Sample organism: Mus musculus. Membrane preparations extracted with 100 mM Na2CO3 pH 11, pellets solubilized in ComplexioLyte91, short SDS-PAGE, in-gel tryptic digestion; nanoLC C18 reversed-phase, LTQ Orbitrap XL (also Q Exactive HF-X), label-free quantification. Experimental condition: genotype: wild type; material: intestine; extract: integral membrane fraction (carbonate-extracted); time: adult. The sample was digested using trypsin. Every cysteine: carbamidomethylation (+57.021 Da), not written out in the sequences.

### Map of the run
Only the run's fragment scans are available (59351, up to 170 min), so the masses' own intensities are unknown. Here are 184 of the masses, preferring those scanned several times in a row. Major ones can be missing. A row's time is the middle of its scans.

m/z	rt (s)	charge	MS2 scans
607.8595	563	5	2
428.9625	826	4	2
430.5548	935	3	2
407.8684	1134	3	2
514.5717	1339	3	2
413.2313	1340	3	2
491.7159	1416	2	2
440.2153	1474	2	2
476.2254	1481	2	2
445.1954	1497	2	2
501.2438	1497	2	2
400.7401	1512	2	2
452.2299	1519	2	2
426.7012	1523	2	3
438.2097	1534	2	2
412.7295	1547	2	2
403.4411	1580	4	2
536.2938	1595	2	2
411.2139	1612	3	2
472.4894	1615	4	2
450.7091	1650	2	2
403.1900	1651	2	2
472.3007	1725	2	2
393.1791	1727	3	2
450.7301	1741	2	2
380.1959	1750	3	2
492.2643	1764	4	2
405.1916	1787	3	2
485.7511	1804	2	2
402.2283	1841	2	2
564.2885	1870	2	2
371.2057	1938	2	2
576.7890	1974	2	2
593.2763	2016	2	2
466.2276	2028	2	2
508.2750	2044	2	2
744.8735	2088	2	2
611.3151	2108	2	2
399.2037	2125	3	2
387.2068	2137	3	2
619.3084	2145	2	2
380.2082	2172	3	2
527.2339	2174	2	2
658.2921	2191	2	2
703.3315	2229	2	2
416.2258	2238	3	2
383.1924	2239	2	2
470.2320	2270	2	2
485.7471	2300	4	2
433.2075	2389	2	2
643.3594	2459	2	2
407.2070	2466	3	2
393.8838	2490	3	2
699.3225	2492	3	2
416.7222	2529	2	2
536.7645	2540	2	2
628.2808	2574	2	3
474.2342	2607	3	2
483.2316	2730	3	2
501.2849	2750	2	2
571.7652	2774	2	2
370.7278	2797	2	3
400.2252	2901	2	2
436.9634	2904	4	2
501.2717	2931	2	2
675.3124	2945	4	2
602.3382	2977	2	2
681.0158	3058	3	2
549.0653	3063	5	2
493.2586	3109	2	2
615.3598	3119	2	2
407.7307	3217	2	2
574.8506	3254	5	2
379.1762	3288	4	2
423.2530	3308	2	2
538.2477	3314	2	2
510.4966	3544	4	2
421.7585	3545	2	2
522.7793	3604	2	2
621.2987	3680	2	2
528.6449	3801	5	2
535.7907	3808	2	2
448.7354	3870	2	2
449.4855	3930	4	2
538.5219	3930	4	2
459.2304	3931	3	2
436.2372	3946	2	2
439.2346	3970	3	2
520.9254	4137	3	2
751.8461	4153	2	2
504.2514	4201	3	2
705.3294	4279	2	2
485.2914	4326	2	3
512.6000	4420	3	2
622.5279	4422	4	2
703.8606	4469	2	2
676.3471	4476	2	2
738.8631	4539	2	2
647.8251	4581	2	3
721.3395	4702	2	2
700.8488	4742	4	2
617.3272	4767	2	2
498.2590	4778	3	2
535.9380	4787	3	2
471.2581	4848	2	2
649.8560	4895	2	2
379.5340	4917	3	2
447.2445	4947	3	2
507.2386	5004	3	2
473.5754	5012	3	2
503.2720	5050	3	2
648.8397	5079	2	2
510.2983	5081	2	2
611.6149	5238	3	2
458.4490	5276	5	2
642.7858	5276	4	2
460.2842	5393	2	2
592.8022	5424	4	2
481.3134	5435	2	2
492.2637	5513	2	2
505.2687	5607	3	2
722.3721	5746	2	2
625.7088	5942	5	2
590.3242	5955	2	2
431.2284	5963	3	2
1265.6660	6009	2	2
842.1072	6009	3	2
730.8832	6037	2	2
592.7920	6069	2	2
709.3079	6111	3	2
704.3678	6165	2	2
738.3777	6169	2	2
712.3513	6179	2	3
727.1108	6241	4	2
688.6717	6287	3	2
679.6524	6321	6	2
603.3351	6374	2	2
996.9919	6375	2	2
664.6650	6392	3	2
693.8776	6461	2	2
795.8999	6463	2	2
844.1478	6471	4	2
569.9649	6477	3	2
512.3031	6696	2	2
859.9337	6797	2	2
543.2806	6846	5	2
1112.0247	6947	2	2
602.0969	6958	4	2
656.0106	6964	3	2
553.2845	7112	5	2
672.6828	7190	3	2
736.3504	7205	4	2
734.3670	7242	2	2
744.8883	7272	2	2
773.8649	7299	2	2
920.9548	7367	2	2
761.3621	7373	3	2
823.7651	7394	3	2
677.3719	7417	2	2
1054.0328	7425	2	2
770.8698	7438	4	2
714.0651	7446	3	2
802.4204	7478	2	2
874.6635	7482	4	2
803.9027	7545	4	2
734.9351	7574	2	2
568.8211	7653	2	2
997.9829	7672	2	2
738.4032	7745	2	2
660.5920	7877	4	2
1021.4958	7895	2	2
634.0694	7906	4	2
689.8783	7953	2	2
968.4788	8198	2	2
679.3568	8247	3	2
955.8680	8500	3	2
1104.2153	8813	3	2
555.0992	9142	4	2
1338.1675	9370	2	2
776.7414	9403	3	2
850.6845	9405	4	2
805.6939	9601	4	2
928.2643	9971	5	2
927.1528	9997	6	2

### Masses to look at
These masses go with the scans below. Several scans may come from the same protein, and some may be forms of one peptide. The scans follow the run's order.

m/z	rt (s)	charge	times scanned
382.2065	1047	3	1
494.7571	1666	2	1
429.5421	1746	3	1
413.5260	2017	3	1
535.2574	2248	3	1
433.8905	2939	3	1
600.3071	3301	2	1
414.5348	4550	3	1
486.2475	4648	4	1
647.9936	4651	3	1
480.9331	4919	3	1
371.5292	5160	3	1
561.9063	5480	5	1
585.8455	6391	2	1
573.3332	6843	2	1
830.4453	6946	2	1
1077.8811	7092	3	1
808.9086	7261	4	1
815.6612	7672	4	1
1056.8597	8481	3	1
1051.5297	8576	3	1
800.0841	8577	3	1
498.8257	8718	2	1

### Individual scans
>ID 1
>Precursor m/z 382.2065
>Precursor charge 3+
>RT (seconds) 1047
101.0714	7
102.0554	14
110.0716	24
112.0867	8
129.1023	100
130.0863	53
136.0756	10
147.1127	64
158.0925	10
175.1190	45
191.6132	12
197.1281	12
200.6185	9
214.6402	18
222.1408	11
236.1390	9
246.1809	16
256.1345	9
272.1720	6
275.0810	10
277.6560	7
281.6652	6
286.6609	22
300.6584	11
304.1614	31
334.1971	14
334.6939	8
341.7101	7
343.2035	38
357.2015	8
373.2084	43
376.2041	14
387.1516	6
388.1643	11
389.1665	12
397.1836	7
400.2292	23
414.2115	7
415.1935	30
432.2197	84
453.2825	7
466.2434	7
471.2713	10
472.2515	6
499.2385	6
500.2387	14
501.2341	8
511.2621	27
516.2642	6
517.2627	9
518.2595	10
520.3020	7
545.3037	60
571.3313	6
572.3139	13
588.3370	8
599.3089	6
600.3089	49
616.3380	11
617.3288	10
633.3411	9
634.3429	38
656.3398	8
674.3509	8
Best hit: RKDAELQER, 99%
From: cGMP-dependent protein kinase 2 (Prkg2, Q61410)
Ions assigned: 101.0714 is Imm-Q | 102.0554 is Imm-E | 112.0867 is Imm-R-NH3 | 158.0925 is y1-NH3+ | 175.1190 is y1+ | 191.6132 is b3-H2O++ | 200.6185 is b3++ | 236.1390 is b4++ | 300.6584 is b5++ | 304.1614 is y2+ | 357.2015 is b6++ | 376.2041 is prec-H2O+++ | 400.2292 is b3+ | 414.2115 is y3-H2O+ | 415.1935 is y3-NH3+ | 432.2197 is y3+ | 471.2713 is b4+ | 500.2387 is internal ELQE | 545.3037 is y4+ | 572.3139 is a5+ | 600.3089 is b5+ | 656.3398 is y5-H2O+ | 674.3509 is y5+

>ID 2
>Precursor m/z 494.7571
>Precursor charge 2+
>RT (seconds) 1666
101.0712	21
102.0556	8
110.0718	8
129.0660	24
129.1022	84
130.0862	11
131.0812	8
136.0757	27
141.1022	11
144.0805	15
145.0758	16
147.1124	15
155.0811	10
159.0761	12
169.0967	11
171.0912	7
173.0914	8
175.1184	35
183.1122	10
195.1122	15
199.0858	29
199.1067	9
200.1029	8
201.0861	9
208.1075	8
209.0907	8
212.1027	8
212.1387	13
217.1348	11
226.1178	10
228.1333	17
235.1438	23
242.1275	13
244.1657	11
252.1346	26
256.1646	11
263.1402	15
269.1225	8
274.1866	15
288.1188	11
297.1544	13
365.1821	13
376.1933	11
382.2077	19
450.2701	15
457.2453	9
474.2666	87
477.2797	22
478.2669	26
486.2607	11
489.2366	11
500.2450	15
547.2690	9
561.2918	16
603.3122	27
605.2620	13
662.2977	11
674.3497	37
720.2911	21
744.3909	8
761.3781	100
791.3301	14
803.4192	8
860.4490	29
Best hit: AGVSAEPTTR, 99%
From: cGMP-dependent protein kinase 2 (Prkg2, Q61410)
Ions assigned: 101.0712 is a2+ | 102.0556 is Imm-E | 129.0660 is b2+ | 175.1184 is y1+ | 228.1333 is b3+ | 288.1188 is internal SAE | 297.1544 is b4-H2O+ | 457.2453 is y4-NH3+ | 474.2666 is y4+ | 603.3122 is y5+ | 674.3497 is y6+ | 761.3781 is y7+ | 860.4490 is y8+

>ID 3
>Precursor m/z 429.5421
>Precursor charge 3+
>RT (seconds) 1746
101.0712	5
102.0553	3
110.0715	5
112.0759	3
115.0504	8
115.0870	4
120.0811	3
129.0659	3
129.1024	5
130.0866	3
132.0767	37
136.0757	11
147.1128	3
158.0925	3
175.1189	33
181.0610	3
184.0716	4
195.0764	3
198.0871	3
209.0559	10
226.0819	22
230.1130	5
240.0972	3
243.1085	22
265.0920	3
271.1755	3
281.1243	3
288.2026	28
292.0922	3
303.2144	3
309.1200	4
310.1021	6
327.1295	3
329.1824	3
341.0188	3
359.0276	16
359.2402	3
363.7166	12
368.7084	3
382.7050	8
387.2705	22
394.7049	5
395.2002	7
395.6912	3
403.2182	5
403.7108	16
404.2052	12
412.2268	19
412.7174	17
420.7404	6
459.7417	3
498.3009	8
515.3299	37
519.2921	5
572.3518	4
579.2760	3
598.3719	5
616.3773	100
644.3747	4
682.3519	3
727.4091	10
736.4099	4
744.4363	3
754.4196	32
Best hit: (pyro)-QQEHVYSEKR, 90%
From: cGMP-dependent protein kinase 2 (Prkg2, Q61410)
Ions assigned: 101.0712 is Imm-Q | 102.0553 is Imm-E | 110.0715 is Imm-H | 136.0757 is Imm-Y | 158.0925 is y1-NH3+ | 175.1189 is y1+ | 240.0972 is b2+ | 303.2144 is y2+ | 382.7050 is y6-NH3++ | 459.7417 is y7++ | 519.2921 is y4+ | 682.3519 is y5+
Probable co-eluting peptide: NQTQVLR [z=2] - 243.1085 is b2+ | 288.2026 is y2+ | 387.2705 is y3+ | 515.3299 is y4+ | 616.3773 is y5+ | 744.4363 is y6+

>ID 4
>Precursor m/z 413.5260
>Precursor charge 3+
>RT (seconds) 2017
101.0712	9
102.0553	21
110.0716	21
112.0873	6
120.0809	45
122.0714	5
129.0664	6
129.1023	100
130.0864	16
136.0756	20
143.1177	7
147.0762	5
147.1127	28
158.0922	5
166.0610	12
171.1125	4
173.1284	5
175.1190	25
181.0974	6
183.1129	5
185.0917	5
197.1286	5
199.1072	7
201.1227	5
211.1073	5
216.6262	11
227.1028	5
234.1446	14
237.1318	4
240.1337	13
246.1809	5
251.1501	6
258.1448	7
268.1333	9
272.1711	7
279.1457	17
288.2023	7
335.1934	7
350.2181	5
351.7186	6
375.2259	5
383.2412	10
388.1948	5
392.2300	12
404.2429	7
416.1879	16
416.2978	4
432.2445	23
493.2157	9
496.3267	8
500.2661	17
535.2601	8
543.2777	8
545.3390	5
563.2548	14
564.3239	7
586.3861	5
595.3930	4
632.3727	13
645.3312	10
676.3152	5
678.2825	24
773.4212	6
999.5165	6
Best hit: DRGSFDEPTSK, 99%
From: cGMP-dependent protein kinase 2 (Prkg2, Q61410)
Ions assigned: 102.0553 is Imm-E | 112.0873 is Imm-R-NH3 | 120.0809 is Imm-F | 129.1023 is y1-H2O+ | 130.0864 is y1-NH3+ | 147.1127 is y1+ | 216.6262 is y4++ | 234.1446 is y2+ | 335.1934 is y3+ | 388.1948 is a4+ | 416.1879 is b4+ | 432.2445 is y4+ | 535.2601 is a5+ | 543.2777 is y5-H2O+ | 563.2548 is b5+ | 676.3152 is y6+ | 678.2825 is b6+

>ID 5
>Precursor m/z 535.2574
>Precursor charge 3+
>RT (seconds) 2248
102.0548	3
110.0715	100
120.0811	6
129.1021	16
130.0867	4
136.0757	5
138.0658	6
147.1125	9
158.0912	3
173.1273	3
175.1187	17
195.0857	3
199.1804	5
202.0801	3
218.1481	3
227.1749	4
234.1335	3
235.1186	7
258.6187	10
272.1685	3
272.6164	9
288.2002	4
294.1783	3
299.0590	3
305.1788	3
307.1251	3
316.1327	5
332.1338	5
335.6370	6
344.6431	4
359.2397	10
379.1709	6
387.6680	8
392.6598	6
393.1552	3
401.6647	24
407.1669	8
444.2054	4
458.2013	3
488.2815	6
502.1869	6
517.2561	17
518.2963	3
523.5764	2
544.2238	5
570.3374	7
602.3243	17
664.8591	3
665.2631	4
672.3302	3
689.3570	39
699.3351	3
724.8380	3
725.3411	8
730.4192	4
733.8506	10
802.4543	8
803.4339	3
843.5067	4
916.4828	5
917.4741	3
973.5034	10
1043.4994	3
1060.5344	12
Best hit: HPDGHSGNLSNEALR, 99%
From: cGMP-dependent protein kinase 2 (Prkg2, Q61410)
Ions assigned: 102.0548 is Imm-E | 110.0715 is Imm-H | 158.0912 is y1-NH3+ | 175.1187 is y1+ | 195.0857 is internal GH | 202.0801 is internal SN | 235.1186 is b2+ | 272.6164 is b5++ | 288.2002 is y2+ | 307.1251 is b6-H2O++ | 316.1327 is b6++ | 332.1338 is b3-H2O+ | 335.6370 is b7-H2O++ | 344.6431 is b7++ | 359.2397 is y3+ | 379.1709 is a4+ | 392.6598 is b8-H2O++ | 393.1552 is b8-NH3++ | 401.6647 is b8++ | 407.1669 is b4+ | 444.2054 is internal LSNE | 458.2013 is b9++ | 488.2815 is y4+ | 544.2238 is b5+ | 602.3243 is y5+ | 672.3302 is y6-NH3+ | 689.3570 is y6+ | 725.3411 is y14-NH3++ | 733.8506 is y14++ | 916.4828 is y8+ | 973.5034 is y9+ | 1060.5344 is y10+

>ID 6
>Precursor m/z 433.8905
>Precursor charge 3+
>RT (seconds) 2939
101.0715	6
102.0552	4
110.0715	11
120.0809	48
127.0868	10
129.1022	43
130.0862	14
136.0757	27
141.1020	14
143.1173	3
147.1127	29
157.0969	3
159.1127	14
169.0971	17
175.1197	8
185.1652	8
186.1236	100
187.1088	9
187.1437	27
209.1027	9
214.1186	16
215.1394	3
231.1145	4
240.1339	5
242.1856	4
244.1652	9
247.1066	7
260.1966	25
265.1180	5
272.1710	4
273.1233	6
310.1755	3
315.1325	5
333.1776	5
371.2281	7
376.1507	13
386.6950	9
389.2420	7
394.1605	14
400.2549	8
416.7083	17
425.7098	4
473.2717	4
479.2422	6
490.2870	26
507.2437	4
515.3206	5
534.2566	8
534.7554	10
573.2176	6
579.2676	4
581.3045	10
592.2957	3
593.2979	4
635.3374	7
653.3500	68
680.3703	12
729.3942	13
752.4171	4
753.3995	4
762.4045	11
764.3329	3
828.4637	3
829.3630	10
Best hit: TLQKGEYFGEK, 75%
From: cGMP-dependent protein kinase 2 (Prkg2, Q61410), if the peptide is right
Ions assigned: 101.0715 is Imm-Q | 102.0552 is Imm-E | 120.0809 is Imm-F | 129.1022 is y1-H2O+ | 130.0862 is y1-NH3+ | 136.0757 is Imm-Y | 147.1127 is y1+ | 187.1437 is a2+ | 215.1394 is b2+ | 333.1776 is y3+ | 479.2422 is y8++ | 534.2566 is y9-H2O++ | 534.7554 is y9-NH3++ | 829.3630 is y7+
Probable co-eluting peptide: NVYTEIK [z=2] - 214.1186 is b2+ | 260.1966 is y2+ | 389.2420 is y3+ | 490.2870 is y4+ | 653.3500 is y5+ | 752.4171 is y6+

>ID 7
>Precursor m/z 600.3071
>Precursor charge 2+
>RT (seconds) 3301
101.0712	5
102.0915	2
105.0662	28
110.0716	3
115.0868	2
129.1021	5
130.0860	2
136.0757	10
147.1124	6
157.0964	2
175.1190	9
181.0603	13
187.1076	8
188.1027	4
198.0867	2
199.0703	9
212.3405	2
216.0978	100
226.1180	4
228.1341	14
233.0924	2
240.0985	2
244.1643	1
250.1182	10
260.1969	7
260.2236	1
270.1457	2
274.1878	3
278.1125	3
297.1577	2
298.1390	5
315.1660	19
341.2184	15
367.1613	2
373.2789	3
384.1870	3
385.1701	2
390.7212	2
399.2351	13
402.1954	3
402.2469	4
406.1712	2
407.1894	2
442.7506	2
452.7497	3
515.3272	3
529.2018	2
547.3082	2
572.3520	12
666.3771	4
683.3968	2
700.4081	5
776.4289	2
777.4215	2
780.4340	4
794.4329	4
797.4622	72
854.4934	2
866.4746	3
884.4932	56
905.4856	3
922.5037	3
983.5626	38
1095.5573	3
Best hit: NYQQGSYVIK, 90%
From: a variant or close relative of cGMP-dependent protein kinase 2 (Prkg2, Q61410)
Ions assigned: 101.0712 is Imm-Q | 129.1021 is y1-H2O+ | 130.0860 is y1-NH3+ | 136.0757 is Imm-Y | 147.1124 is y1+ | 250.1182 is a2+ | 260.1969 is y2+ | 278.1125 is b2+ | 406.1712 is b3+ | 452.7497 is y8-H2O++ | 666.3771 is y6+ | 776.4289 is y7-H2O+ | 777.4215 is y7-NH3+ | 794.4329 is y7+ | 905.4856 is y8-NH3+ | 922.5037 is y8+
Probable co-eluting peptide: SQVSPQGLQVR [z=2] - 175.1190 is y1+ | 216.0978 is b2+ | 274.1878 is y2+ | 315.1660 is b3+ | 402.1954 is b4+ | 402.2469 is y3+ | 515.3272 is y4+ | 572.3520 is y5+ | 700.4081 is y6+ | 797.4622 is y7+ | 884.4932 is y8+ | 983.5626 is y9+

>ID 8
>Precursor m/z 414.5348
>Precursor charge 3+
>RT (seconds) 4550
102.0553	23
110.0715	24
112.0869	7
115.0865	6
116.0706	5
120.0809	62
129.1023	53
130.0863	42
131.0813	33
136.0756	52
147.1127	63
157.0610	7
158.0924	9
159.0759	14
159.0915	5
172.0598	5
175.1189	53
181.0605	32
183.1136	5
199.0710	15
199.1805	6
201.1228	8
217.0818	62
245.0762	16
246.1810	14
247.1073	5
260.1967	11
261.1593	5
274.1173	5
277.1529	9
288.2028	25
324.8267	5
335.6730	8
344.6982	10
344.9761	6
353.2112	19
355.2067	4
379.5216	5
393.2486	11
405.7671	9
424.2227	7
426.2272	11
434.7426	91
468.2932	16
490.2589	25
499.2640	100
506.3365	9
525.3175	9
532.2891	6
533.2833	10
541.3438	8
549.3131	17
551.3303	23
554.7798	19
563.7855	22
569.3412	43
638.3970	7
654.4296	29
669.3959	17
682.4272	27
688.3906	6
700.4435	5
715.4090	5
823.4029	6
Best hit: DEEYRNFLR, 99%
From: cGMP-dependent protein kinase 2 (Prkg2, Q61410)
Ions assigned: 102.0553 is Imm-E | 112.0869 is Imm-R-NH3 | 120.0809 is Imm-F | 136.0756 is Imm-Y | 158.0924 is y1-NH3+ | 175.1189 is y1+ | 217.0818 is a2+ | 245.0762 is b2+ | 261.1593 is internal FL | 288.2028 is y2+ | 344.6982 is y5-NH3++ | 353.2112 is y5++ | 426.2272 is y6-NH3++ | 434.7426 is y6++ | 490.2589 is y7-H2O++ | 499.2640 is y7++ | 532.2891 is y4-NH3+ | 549.3131 is y4+ | 554.7798 is y8-H2O++ | 563.7855 is y8++ | 688.3906 is y5-NH3+

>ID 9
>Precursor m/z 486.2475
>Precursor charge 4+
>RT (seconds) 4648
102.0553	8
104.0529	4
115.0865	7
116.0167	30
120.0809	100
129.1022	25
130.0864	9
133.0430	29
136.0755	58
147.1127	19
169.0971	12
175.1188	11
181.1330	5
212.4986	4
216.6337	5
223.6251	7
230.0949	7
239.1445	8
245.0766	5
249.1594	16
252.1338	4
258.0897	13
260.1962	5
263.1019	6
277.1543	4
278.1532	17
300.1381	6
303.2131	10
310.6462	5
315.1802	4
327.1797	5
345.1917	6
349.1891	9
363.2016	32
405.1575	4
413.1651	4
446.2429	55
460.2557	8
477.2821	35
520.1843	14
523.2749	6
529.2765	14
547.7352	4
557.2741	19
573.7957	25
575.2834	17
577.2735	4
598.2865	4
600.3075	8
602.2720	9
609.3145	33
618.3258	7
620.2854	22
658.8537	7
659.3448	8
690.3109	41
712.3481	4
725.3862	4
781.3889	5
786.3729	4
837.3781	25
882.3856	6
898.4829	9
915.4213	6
Best hit: YLEGYVATLNRDDEKR, 99%
From: cGMP-dependent protein kinase 2 (Prkg2, Q61410)
Ions assigned: 102.0553 is Imm-E | 136.0755 is Imm-Y | 175.1188 is y1+ | 216.6337 is y3++ | 249.1594 is a2+ | 277.1543 is b2+ | 303.2131 is y2+ | 349.1891 is y8+++ | 523.2749 is y8++ | 529.2765 is y4-H2O+ | 573.7957 is y9++ | 600.3075 is y10-H2O++ | 609.3145 is y10++ | 658.8537 is y11++ | 915.4213 is y7-NH3+
Probable co-eluting peptide: KSFPCFDEPAMK [z=3] - 147.1127 is y1+ | 278.1532 is y2+ | 363.2016 is b3+ | 446.2429 is y4+ | 460.2557 is b4+ | 575.2834 is y5+ | 620.2854 is b5+ | 690.3109 is y6+ | 837.3781 is y7+ | 882.3856 is b7+

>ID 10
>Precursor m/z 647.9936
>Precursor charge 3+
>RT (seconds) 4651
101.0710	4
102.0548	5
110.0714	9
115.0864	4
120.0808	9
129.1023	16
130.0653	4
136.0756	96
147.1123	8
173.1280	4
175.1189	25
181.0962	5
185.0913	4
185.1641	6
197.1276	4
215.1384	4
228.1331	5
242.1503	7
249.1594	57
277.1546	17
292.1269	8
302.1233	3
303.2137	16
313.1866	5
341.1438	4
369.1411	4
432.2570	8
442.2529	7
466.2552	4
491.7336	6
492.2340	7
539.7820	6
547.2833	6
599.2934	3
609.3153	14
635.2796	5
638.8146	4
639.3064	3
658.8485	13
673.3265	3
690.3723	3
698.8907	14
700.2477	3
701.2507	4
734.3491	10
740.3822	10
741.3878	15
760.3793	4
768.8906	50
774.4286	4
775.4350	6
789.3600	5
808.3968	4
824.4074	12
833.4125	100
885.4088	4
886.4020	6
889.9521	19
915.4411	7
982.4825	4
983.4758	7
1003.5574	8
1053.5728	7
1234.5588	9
The same neutral mass as scan 9, at another charge and at about the same time. Recurring here: that scan's b2+, y1+, y2+, y10++ and y11++.
Best hit: YLEGYVATLNRDDEKR, 99%
From: cGMP-dependent protein kinase 2 (Prkg2, Q61410)
Ions assigned: 102.0548 is Imm-E | 136.0756 is Imm-Y | 175.1189 is y1+ | 197.1276 is internal TL-H2O | 215.1384 is internal TL | 228.1331 is internal LN | 249.1594 is a2+ | 277.1546 is b2+ | 303.2137 is y2+ | 432.2570 is y3+ | 547.2833 is y4+ | 609.3153 is y10++ | 658.8485 is y11++ | 740.3822 is y12++ | 760.3793 is y13-NH3++ | 768.8906 is y13++ | 824.4074 is y14-H2O++ | 833.4125 is y14++ | 889.9521 is y15++

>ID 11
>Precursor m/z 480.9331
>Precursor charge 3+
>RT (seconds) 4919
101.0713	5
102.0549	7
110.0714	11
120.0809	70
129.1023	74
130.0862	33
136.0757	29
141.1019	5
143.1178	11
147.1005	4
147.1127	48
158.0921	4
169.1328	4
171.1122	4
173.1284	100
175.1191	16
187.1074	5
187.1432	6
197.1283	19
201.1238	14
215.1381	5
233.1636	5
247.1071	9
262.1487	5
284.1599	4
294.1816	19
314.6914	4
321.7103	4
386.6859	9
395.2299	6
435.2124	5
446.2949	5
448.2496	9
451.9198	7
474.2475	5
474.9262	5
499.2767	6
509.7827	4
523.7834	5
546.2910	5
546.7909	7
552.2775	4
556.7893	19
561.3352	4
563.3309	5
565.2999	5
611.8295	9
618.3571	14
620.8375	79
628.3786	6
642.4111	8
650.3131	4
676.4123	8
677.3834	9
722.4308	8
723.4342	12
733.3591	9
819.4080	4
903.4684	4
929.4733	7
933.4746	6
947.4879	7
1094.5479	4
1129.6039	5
Best hit: SLKDRGFELTFK, 99%
From: Dolichyl-diphosphooligosaccharide--protein glycosyltransferase 48 kDa subunit (Ddost, O54734)
Ions assigned: 102.0549 is Imm-E | 120.0809 is Imm-F | 129.1023 is y1-H2O+ | 130.0862 is y1-NH3+ | 147.1127 is y1+ | 173.1284 is a2+ | 187.1432 is internal LT-CO | 197.1283 is internal LT-H2O | 201.1238 is b2+ | 215.1381 is internal LT | 294.1816 is y2+ | 395.2299 is y3+ | 451.9198 is y11+++ | 474.9262 is prec-H2O+++ | 499.2767 is y8++ | 523.7834 is b9++ | 556.7893 is y9++ | 565.2999 is b10-H2O++ | 611.8295 is y10-H2O++ | 620.8375 is y10++ | 677.3834 is y11++ | 933.4746 is b8+ | 1094.5479 is y9-H2O+ | 1129.6039 is b10-H2O+

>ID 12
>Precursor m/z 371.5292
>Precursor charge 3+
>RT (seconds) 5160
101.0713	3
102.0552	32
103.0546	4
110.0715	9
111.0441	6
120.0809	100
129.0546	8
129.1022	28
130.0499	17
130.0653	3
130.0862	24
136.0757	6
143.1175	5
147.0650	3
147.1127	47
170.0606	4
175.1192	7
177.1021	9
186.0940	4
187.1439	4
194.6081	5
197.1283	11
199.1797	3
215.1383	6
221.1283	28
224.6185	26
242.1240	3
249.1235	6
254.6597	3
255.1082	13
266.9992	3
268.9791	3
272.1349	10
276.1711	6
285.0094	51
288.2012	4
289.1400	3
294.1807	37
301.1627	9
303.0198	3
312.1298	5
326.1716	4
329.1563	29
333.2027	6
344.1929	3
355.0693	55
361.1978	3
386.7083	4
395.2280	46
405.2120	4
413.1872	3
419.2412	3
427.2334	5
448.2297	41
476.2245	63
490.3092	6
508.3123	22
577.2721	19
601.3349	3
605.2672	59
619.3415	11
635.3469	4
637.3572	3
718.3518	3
Relative to scan 11, this peptide measures about 328.21 Da lighter. The peaks in common include that scan's y1+, y2+ and y3+. Shifted by that mass: that scan's b8+ to 605.2672 (b5+ here).
Best hit: DRGFELTFK, 99%
From: Dolichyl-diphosphooligosaccharide--protein glycosyltransferase 48 kDa subunit (Ddost, O54734)
Ions assigned: 102.0552 is Imm-E | 120.0809 is Imm-F | 129.1022 is y1-H2O+ | 130.0862 is y1-NH3+ | 147.1127 is y1+ | 187.1439 is internal LT-CO | 197.1283 is internal LT-H2O | 215.1383 is internal LT | 221.1283 is internal TF-CO | 249.1235 is internal TF | 254.6597 is y4++ | 255.1082 is b2-NH3+ | 272.1349 is b2+ | 276.1711 is y2-H2O+ | 294.1807 is y2+ | 301.1627 is a3+ | 312.1298 is b3-NH3+ | 329.1563 is b3+ | 361.1978 is internal RGF | 395.2280 is y3+ | 448.2297 is a4+ | 476.2245 is b4+ | 508.3123 is y4+ | 577.2721 is a5+ | 605.2672 is b5+ | 619.3415 is y5-H2O+ | 637.3572 is y5+ | 718.3518 is b6+

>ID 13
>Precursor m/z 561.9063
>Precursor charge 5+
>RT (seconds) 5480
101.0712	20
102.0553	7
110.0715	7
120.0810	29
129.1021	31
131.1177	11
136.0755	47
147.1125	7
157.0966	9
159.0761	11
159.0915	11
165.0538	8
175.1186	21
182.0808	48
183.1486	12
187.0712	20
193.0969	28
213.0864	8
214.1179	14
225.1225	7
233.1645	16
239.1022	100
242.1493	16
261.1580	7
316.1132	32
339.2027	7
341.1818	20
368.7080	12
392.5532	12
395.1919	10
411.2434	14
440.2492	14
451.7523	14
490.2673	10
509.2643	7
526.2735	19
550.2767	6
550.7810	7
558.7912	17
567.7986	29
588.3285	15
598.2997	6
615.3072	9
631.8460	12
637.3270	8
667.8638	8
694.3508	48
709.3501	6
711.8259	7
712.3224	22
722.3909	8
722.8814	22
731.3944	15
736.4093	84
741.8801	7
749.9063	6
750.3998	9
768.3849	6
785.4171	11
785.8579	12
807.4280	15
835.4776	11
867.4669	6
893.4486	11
Best hit: LQDVIHVQGGSPLQASPDKVPLDVHR, 90%
From: cGMP-dependent protein kinase 2 (Prkg2, Q61410)
Ions assigned: 101.0712 is Imm-Q | 110.0715 is Imm-H | 175.1186 is y1+ | 225.1225 is b2-NH3+ | 242.1493 is b2+ | 339.2027 is internal PLQ | 341.1818 is internal PDK | 368.7080 is y6++ | 392.5532 is y10+++ | 411.2434 is y3+ | 440.2492 is internal PDKV | 526.2735 is y4+ | 558.7912 is b11-H2O++ | 567.7986 is b11++ | 588.3285 is y10++ | 631.8460 is y11++ | 722.3909 is y13-H2O++ | 722.8814 is y13-NH3++ | 731.3944 is y13++ | 736.4093 is y6+ | 835.4776 is y7+

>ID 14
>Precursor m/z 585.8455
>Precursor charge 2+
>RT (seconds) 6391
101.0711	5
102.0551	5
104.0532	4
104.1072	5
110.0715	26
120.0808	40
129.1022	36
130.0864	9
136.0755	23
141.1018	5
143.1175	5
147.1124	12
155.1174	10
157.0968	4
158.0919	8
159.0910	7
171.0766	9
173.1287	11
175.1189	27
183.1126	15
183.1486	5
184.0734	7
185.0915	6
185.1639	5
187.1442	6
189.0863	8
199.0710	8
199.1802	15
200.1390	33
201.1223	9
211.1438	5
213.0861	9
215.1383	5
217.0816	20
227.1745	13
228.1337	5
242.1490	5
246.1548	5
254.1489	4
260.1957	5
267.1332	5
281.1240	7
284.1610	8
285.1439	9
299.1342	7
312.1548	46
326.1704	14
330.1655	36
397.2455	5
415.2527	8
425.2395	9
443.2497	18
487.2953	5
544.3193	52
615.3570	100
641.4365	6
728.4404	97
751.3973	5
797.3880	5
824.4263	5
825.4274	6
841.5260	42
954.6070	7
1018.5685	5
Best hit: N(deam)TLLIAGLQAR, 98%
From: Dolichyl-diphosphooligosaccharide--protein glycosyltransferase 48 kDa subunit (Ddost, O54734)
Ions assigned: 101.0711 is Imm-Q | 158.0919 is y1-NH3+ | 175.1189 is y1+ | 187.1442 is internal TL-CO | 189.0863 is a2+ | 199.0710 is b2-H2O+ | 199.1802 is internal LL-CO | 215.1383 is internal TL | 217.0816 is b2+ | 227.1745 is internal LL | 242.1490 is internal LQ | 246.1548 is y2+ | 312.1548 is b3-H2O+ | 330.1655 is b3+ | 415.2527 is a4+ | 425.2395 is b4-H2O+ | 443.2497 is b4+ | 487.2953 is y4+ | 544.3193 is y5+ | 615.3570 is y6+ | 728.4404 is y7+ | 841.5260 is y8+ | 954.6070 is y9+

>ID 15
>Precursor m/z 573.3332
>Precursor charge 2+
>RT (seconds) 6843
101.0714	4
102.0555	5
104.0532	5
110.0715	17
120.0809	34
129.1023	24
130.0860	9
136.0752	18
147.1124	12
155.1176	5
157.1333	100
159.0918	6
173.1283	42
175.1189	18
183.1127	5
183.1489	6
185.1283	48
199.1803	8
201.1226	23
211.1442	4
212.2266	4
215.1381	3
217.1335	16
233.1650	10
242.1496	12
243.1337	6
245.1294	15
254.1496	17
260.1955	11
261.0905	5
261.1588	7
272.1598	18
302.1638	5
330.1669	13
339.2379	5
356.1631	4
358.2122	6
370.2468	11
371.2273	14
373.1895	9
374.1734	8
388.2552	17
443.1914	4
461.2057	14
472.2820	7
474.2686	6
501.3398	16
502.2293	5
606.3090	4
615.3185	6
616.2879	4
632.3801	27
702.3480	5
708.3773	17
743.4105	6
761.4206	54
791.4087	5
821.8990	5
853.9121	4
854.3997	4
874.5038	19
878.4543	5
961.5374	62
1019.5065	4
Best hit: ALSLEMIQLK, 99%
From: cGMP-dependent protein kinase 2 (Prkg2, Q61410)
Ions assigned: 101.0714 is Imm-Q | 102.0555 is Imm-E | 104.0532 is Imm-M | 129.1023 is y1-H2O+ | 130.0860 is y1-NH3+ | 147.1124 is y1+ | 157.1333 is a2+ | 173.1283 is internal LS-CO | 183.1127 is internal LS-H2O | 185.1283 is b2+ | 201.1226 is internal LS | 215.1381 is internal LE-CO | 242.1496 is internal IQ | 243.1337 is internal LE | 245.1294 is internal MI | 254.1496 is b3-H2O+ | 260.1955 is y2+ | 261.0905 is internal EM | 272.1598 is b3+ | 330.1669 is internal SLE | 356.1631 is internal LEM-H2O | 370.2468 is y3-H2O+ | 371.2273 is y3-NH3+ | 373.1895 is internal MIQ | 374.1734 is internal LEM | 388.2552 is y3+ | 461.2057 is internal SLEM | 501.3398 is y4+ | 502.2293 is internal EMIQ | 632.3801 is y5+ | 743.4105 is y6-H2O+ | 761.4206 is y6+ | 874.5038 is y7+ | 961.5374 is y8+

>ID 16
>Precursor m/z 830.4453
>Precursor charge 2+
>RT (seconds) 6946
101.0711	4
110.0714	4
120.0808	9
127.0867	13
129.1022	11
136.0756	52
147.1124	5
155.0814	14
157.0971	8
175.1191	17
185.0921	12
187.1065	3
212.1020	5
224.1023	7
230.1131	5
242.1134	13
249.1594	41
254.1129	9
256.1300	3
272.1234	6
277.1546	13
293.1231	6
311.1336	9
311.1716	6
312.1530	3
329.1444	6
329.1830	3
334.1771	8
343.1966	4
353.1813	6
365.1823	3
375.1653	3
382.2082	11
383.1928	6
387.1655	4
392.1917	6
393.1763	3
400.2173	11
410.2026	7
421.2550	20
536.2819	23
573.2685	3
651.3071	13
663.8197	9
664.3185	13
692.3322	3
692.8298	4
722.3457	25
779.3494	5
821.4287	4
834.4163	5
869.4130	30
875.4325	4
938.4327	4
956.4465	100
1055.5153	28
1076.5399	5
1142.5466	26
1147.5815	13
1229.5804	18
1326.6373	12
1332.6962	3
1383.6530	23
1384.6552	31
Best hit: QTVAIAELTEELQSK, 90%
From: cGMP-dependent protein kinase 2 (Prkg2, Q61410)
Ions assigned: 101.0711 is a1+ | 129.1022 is y1-H2O+ | 147.1124 is y1+ | 212.1020 is b2-H2O+ | 230.1131 is b2+ | 311.1716 is b3-H2O+ | 312.1530 is b3-NH3+ | 329.1830 is b3+ | 382.2082 is b4-H2O+ | 383.1928 is b4-NH3+ | 400.2173 is b4+ | 821.4287 is prec-H2O++ | 834.4163 is y7+ | 1076.5399 is y9+ | 1147.5815 is y10+

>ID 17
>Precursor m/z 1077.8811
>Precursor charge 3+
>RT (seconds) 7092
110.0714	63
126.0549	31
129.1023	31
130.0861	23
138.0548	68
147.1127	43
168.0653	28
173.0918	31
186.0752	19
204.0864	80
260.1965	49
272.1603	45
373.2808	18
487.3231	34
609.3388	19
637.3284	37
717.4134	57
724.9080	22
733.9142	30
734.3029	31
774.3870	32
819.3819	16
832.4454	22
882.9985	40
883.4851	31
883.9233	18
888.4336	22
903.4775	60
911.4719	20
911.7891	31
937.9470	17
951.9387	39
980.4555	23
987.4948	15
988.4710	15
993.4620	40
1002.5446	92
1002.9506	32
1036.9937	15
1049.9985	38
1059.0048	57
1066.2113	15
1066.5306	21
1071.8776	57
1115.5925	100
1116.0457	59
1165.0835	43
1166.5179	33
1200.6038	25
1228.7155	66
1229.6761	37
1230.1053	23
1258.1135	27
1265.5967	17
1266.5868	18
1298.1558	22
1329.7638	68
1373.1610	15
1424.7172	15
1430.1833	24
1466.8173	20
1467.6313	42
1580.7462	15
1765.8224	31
Best hit: TAVIDHHNYDVSDLGQHTLIVADTENLLK, 99%
From: Dolichyl-diphosphooligosaccharide--protein glycosyltransferase 48 kDa subunit (Ddost, O54734)
Ions assigned: 110.0714 is Imm-H | 129.1023 is y1-H2O+ | 130.0861 is y1-NH3+ | 147.1127 is y1+ | 173.0918 is b2+ | 260.1965 is y2+ | 272.1603 is b3+ | 373.2808 is y3+ | 487.3231 is y4+ | 609.3388 is a6+ | 637.3284 is b6+ | 717.4134 is y6+ | 724.9080 is y13-H2O++ | 733.9142 is y13++ | 774.3870 is b7+ | 819.3819 is b15++ | 832.4454 is y7+ | 882.9985 is y16++ | 888.4336 is b8+ | 903.4775 is y8+ | 951.9387 is b17++ | 987.4948 is y26+++ | 993.4620 is b18-H2O++ | 1002.5446 is y9+ | 1049.9985 is b19-H2O++ | 1059.0048 is b19++ | 1071.8776 is prec-H2O+++ | 1165.0835 is b21++ | 1166.5179 is b10+ | 1200.6038 is b22++ | 1228.7155 is y11+ | 1258.1135 is b23++ | 1265.5967 is b11+ | 1298.1558 is y23++ | 1329.7638 is y12+ | 1373.1610 is b25++ | 1430.1833 is b26++ | 1466.8173 is y13+ | 1580.7462 is b14+ | 1765.8224 is b16+

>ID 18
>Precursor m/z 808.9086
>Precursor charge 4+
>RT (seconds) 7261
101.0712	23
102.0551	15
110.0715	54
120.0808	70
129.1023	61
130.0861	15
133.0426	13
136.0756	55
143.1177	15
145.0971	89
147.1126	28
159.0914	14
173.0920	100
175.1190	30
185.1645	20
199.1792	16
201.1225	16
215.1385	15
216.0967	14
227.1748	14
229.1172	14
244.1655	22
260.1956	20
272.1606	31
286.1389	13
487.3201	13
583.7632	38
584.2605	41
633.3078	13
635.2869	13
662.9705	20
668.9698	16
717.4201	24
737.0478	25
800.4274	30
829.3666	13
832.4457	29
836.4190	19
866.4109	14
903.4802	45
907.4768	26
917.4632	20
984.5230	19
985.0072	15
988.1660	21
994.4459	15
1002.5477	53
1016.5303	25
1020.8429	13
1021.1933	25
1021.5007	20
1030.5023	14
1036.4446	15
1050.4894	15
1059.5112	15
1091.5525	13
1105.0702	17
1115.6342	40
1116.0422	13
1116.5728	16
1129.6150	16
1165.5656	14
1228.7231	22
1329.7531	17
Compared with scan 17, the neutral mass is about 0.98 Da heavier. Recurring here: scan 17's y2+, y4+, y6+, y7+, y8+, y9+, y11+ and y12+. Shifted by that mass, divided by the ion's charge: scan 17's b19++ to 1059.5112, b21++ to 1165.5656.
Best hit: TAVIDHHNYDVSDLGQ(deam)HTLIVADTENLLK, 85%
From: Dolichyl-diphosphooligosaccharide--protein glycosyltransferase 48 kDa subunit (Ddost, O54734)
Ions assigned: 102.0551 is Imm-E | 110.0715 is Imm-H | 129.1023 is y1-H2O+ | 130.0861 is y1-NH3+ | 136.0756 is Imm-Y | 145.0971 is a2+ | 147.1126 is y1+ | 173.0920 is b2+ | 199.1792 is internal LI-CO | 201.1225 is internal ID-CO | 215.1385 is internal TL | 227.1748 is internal LI | 229.1172 is internal ID | 244.1655 is y4++ | 260.1956 is y2+ | 272.1606 is b3+ | 286.1389 is internal DLG | 487.3201 is y4+ | 583.7632 is b10++ | 584.2605 is b10++ 13C | 633.3078 is b11++ | 635.2869 is b17+++ | 668.9698 is b18+++ | 717.4201 is y6+ | 832.4457 is y7+ | 903.4802 is y8+ | 984.5230 is y18++ | 994.4459 is b18-NH3++ | 1002.5477 is y9+ | 1020.8429 is y27+++ | 1050.4894 is b19-H2O++ | 1059.5112 is b19++ | 1091.5525 is y20++ | 1115.6342 is y10+ | 1116.0422 is b20++ | 1165.5656 is b21++ | 1228.7231 is y11+ | 1329.7531 is y12+

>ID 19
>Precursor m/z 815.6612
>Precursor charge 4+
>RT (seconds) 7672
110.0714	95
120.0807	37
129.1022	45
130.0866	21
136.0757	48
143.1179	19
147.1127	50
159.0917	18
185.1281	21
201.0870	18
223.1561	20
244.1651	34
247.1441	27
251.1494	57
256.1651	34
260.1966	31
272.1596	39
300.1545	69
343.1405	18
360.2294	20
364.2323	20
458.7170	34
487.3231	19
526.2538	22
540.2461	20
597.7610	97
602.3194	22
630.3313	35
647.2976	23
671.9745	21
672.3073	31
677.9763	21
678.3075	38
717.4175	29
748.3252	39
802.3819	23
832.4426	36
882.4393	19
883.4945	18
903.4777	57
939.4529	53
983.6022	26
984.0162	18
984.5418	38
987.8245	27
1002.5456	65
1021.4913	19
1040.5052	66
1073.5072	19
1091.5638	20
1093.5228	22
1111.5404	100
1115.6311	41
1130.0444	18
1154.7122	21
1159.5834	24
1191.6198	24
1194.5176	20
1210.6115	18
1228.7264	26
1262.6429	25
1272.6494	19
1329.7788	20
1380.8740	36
Compared with scan 17, this peptide measures about 27.99 Da heavier. Shared peaks include that scan's y1+, y2+, y4+, y6+, y7+, y8+ and y9+. Shifted by that mass: scan 17's b2+ to 201.0870, b3+ to 300.1545, b7+ to 802.3819, b10+ to 1194.5176.
Best hit: (fo)-TAVIDHHNYDVSDLGQHTLIVADTENLLK, 65%; else T(fo)AVIDHHNYDVSDLGQHTLIVADTENLLK, 25%
Positional isomers that this scan does not fully resolve.
From: Dolichyl-diphosphooligosaccharide--protein glycosyltransferase 48 kDa subunit (Ddost, O54734)
Ions assigned (best match): 110.0714 is Imm-H | 129.1022 is y1-H2O+ | 130.0866 is y1-NH3+ | 136.0757 is Imm-Y | 147.1127 is y1+ | 201.0870 is b2+ | 244.1651 is y4++ | 260.1966 is y2+ | 272.1596 is a3+ | 300.1545 is b3+ | 458.7170 is b8++ | 487.3231 is y4+ | 540.2461 is b9++ | 597.7610 is b10++ | 647.2976 is b11++ | 677.9763 is b18+++ | 678.3075 is b18+++ 13C | 717.4175 is y6+ | 748.3252 is b13++ | 802.3819 is b7+ | 832.4426 is y7+ | 903.4777 is y8+ | 984.0162 is y18++ | 984.5418 is y9-H2O+ | 1002.5456 is y9+ | 1115.6311 is y10+ | 1194.5176 is b10+

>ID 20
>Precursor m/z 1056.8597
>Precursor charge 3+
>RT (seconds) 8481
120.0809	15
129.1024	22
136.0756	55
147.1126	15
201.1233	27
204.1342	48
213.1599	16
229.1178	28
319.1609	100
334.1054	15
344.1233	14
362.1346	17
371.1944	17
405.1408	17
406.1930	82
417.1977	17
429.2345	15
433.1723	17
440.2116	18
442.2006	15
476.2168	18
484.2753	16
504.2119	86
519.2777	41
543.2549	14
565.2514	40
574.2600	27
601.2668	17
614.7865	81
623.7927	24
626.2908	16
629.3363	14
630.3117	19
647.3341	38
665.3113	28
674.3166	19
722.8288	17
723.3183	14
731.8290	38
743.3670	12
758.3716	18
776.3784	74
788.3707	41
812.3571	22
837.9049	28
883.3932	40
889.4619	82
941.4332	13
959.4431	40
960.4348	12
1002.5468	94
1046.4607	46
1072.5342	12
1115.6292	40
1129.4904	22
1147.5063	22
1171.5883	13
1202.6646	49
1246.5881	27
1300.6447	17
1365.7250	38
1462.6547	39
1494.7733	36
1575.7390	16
Best hit: VGEM(ox)APPNAYTVTDLVEYSIIIEQLSN(deam)GK, 99%
From: Dolichyl-diphosphooligosaccharide--protein glycosyltransferase 48 kDa subunit (Ddost, O54734)
Ions assigned: 129.1024 is a2+ | 136.0756 is Imm-Y | 147.1126 is y1+ | 201.1233 is internal TV | 204.1342 is y2+ | 213.1599 is internal LV | 229.1178 is internal DL | 319.1609 is y3+ | 334.1054 is internal GEM(ox) | 371.1944 is internal IEQ | 405.1408 is internal GEM(ox)A | 406.1930 is y4+ | 417.1977 is internal TVTD | 429.2345 is internal VTDL | 433.1723 is b4+ | 440.2116 is b5-CH4SO+ | 476.2168 is a5+ | 484.2753 is internal IIEQ | 504.2119 is b5+ | 519.2777 is y5+ | 543.2549 is internal PPNAY | 601.2668 is b6+ | 630.3117 is y6-NH3+ | 647.3341 is y6+ | 758.3716 is y7-H2O+ | 776.3784 is y7+ | 812.3571 is b8+ | 883.3932 is b9+ | 889.4619 is y8+ | 1002.5468 is y9+ | 1046.4607 is b10+ | 1115.6292 is y10+ | 1129.4904 is b11-H2O+ | 1147.5063 is b11+ | 1202.6646 is y11+ | 1246.5881 is b12+ | 1365.7250 is y12+ | 1462.6547 is b14+ | 1494.7733 is y13+ | 1575.7390 is b15+

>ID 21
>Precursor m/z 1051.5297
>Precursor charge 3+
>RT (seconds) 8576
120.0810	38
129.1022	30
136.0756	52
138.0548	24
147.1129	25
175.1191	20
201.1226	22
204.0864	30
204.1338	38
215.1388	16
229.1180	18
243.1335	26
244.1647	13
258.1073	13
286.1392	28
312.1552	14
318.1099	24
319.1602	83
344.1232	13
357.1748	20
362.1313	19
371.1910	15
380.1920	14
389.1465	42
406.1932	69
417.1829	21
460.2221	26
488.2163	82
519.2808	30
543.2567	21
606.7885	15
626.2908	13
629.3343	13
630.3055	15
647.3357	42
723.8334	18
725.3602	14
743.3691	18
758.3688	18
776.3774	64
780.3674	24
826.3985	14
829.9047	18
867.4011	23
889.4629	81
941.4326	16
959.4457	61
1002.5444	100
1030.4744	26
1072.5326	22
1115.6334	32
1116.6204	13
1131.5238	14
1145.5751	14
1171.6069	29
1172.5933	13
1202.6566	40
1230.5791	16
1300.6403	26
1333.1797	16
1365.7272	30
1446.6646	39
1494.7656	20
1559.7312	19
Against scan 20, the neutral mass is about 15.99 Da lighter. The peaks in common include scan 20's y6+, y7+, y8+, y9+, y10+, y11+, y12+ and y13+. Moved by the same mass: that scan's b4+ to 417.1829, b5+ to 488.2163, b9+ to 867.4011, b10+ to 1030.4744, b11+ to 1131.5238.
Best hit: VGEMAPPNAYTVTDLVEYSIIIEQLSN(deam)GK, 99%
From: Dolichyl-diphosphooligosaccharide--protein glycosyltransferase 48 kDa subunit (Ddost, O54734)
Ions assigned: 129.1022 is a2+ | 136.0756 is Imm-Y | 147.1129 is y1+ | 201.1226 is internal TV | 204.1338 is y2+ | 215.1388 is internal IE-CO | 229.1180 is internal DL | 243.1335 is internal IE | 258.1073 is internal EQ | 286.1392 is b3+ | 318.1099 is internal GEM | 319.1602 is y3+ | 371.1910 is internal IEQ | 380.1920 is internal APPN | 389.1465 is internal GEMA | 406.1932 is y4+ | 417.1829 is b4+ | 460.2221 is a5+ | 488.2163 is b5+ | 519.2808 is y5+ | 543.2567 is internal PPNAY | 630.3055 is y6-NH3+ | 647.3357 is y6+ | 758.3688 is y7-H2O+ | 776.3774 is y7+ | 867.4011 is b9+ | 889.4629 is y8+ | 1002.5444 is y9+ | 1030.4744 is b10+ | 1115.6334 is y10+ | 1131.5238 is b11+ | 1202.6566 is y11+ | 1230.5791 is b12+ | 1333.1797 is y24++ | 1365.7272 is y12+ | 1446.6646 is b14+ | 1494.7656 is y13+ | 1559.7312 is b15+

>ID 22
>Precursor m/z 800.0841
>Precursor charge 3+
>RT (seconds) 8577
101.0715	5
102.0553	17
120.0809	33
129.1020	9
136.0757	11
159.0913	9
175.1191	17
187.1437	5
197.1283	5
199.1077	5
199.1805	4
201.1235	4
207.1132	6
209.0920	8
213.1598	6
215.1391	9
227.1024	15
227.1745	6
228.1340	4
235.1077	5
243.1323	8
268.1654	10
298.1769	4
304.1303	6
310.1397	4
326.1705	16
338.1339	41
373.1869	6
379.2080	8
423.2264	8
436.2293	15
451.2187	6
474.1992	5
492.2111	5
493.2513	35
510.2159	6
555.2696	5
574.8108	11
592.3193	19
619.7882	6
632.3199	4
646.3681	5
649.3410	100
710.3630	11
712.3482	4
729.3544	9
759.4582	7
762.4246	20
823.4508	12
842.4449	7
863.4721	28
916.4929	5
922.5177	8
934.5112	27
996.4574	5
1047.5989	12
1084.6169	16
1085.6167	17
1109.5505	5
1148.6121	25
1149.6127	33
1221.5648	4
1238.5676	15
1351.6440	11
Best hit: FSSTSPFQNLEIIATLGVGGFGR, 99%
From: cGMP-dependent protein kinase 2 (Prkg2, Q61410)
Ions assigned: 101.0715 is Imm-Q | 102.0553 is Imm-E | 120.0809 is Imm-F | 175.1191 is y1+ | 187.1437 is internal TL-CO | 197.1283 is internal TL-H2O | 199.1805 is internal II-CO | 207.1132 is a2+ | 215.1391 is internal TL | 227.1745 is internal II | 228.1340 is internal NL | 235.1077 is b2+ | 243.1323 is internal LE | 304.1303 is b3-H2O+ | 373.1869 is internal PFQ | 379.2080 is y3+ | 436.2293 is y4+ | 492.2111 is b5-H2O+ | 493.2513 is y5+ | 510.2159 is b5+ | 592.3193 is y6+ | 632.3199 is y7-NH3+ | 649.3410 is y7+ | 729.3544 is internal PFQNLE | 762.4246 is y8+ | 863.4721 is y9+ | 916.4929 is y10-H2O+ | 934.5112 is y10+ | 1047.5989 is y11+ | 1238.5676 is b11+ | 1351.6440 is b12+

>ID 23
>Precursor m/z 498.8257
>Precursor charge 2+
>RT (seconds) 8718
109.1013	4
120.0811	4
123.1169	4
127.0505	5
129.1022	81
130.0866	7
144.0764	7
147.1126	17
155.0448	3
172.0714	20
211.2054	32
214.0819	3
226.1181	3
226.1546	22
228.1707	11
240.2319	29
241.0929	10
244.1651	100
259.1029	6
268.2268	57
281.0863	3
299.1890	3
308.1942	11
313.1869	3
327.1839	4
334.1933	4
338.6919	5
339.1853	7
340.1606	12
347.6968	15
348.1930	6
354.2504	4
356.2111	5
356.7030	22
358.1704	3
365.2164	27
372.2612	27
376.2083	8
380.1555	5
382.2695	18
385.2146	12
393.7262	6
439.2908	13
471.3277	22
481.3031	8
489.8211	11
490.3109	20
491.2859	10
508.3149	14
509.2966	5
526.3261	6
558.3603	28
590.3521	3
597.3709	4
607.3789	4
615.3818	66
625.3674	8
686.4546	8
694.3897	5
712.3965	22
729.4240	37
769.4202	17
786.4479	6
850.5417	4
Best hit: (myr)-GNGSVKPK, 90%
From: cGMP-dependent protein kinase 2 (Prkg2, Q61410)
Ions assigned: 129.1022 is y1-H2O+ | 130.0866 is y1-NH3+ | 144.0764 is internal NG-CO | 147.1126 is y1+ | 172.0714 is internal NG | 226.1546 is y2-H2O+ | 228.1707 is internal VK | 240.2319 is a1+ | 241.0929 is internal NGS-H2O | 244.1651 is y2+ | 259.1029 is internal NGS | 268.2268 is b1+ | 299.1890 is y6-H2O++ | 308.1942 is y6++ | 354.2504 is y3-H2O+ | 356.2111 is y7-H2O++ | 356.7030 is y7-NH3++ | 358.1704 is internal NGSV | 365.2164 is y7++ | 372.2612 is y3+ | 382.2695 is b2+ | 439.2908 is b3+ | 471.3277 is y4+ | 489.8211 is prec-H2O++ | 490.3109 is prec-NH3++ | 508.3149 is b4-H2O+ | 509.2966 is b4-NH3+ | 526.3261 is b4+ | 558.3603 is y5+ | 597.3709 is y6-H2O+ | 607.3789 is b5-H2O+ | 615.3818 is y6+ | 712.3965 is y7-NH3+ | 729.4240 is y7+ | 850.5417 is b7+

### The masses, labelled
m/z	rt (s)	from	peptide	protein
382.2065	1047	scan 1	RKDAELQER	Prkg2
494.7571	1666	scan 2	AGVSAEPTTR	Prkg2
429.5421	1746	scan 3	(pyro)-QQEHVYSEKR	Prkg2
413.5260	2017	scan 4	DRGSFDEPTSK	Prkg2
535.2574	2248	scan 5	HPDGHSGNLSNEALR	Prkg2
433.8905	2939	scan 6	TLQKGEYFGEK (uncertain)	Prkg2, if the peptide is right
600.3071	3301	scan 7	NYQQGSYVIK	a variant or close relative of Prkg2
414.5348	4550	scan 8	DEEYRNFLR	Prkg2
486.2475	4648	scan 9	YLEGYVATLNRDDEKR	Prkg2
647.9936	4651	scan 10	YLEGYVATLNRDDEKR	Prkg2
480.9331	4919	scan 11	SLKDRGFELTFK	Ddost
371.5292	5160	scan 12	DRGFELTFK	Ddost
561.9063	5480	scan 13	LQDVIHVQGGSPLQASPDKVPLDVHR	Prkg2
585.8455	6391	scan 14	N(deam)TLLIAGLQAR	Ddost
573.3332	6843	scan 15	ALSLEMIQLK	Prkg2
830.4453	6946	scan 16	QTVAIAELTEELQSK	Prkg2
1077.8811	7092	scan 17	TAVIDHHNYDVSDLGQHTLIVADTENLLK	Ddost
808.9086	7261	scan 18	TAVIDHHNYDVSDLGQ(deam)HTLIVADTENLLK	Ddost
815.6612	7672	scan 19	(fo)-TAVIDHHNYDVSDLGQHTLIVADTENLLK (site uncertain)	Ddost
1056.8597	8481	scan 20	VGEM(ox)APPNAYTVTDLVEYSIIIEQLSN(deam)GK	Ddost
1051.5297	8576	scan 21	VGEMAPPNAYTVTDLVEYSIIIEQLSN(deam)GK	Ddost
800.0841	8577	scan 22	FSSTSPFQNLEIIATLGVGGFGR	Prkg2
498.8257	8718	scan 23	(myr)-GNGSVKPK	Prkg2

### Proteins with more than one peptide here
- Scans 1, 2, 3, 4, 5, 7, 8, 9, 10, 13, 15, 16, 22 and 23: 13 peptides of cGMP-dependent protein kinase 2 (Prkg2, Q61410) or of its close relatives. Scan 6 may belong here too.
- Scans 11, 12, 14, 17, 18, 19, 20 and 21: 5 peptides of Dolichyl-diphosphooligosaccharide--protein glycosyltransferase 48 kDa subunit (Ddost, O54734). These scans cover residues 51-62, 139-167, 225-235 and 301-329 of its 441 residues.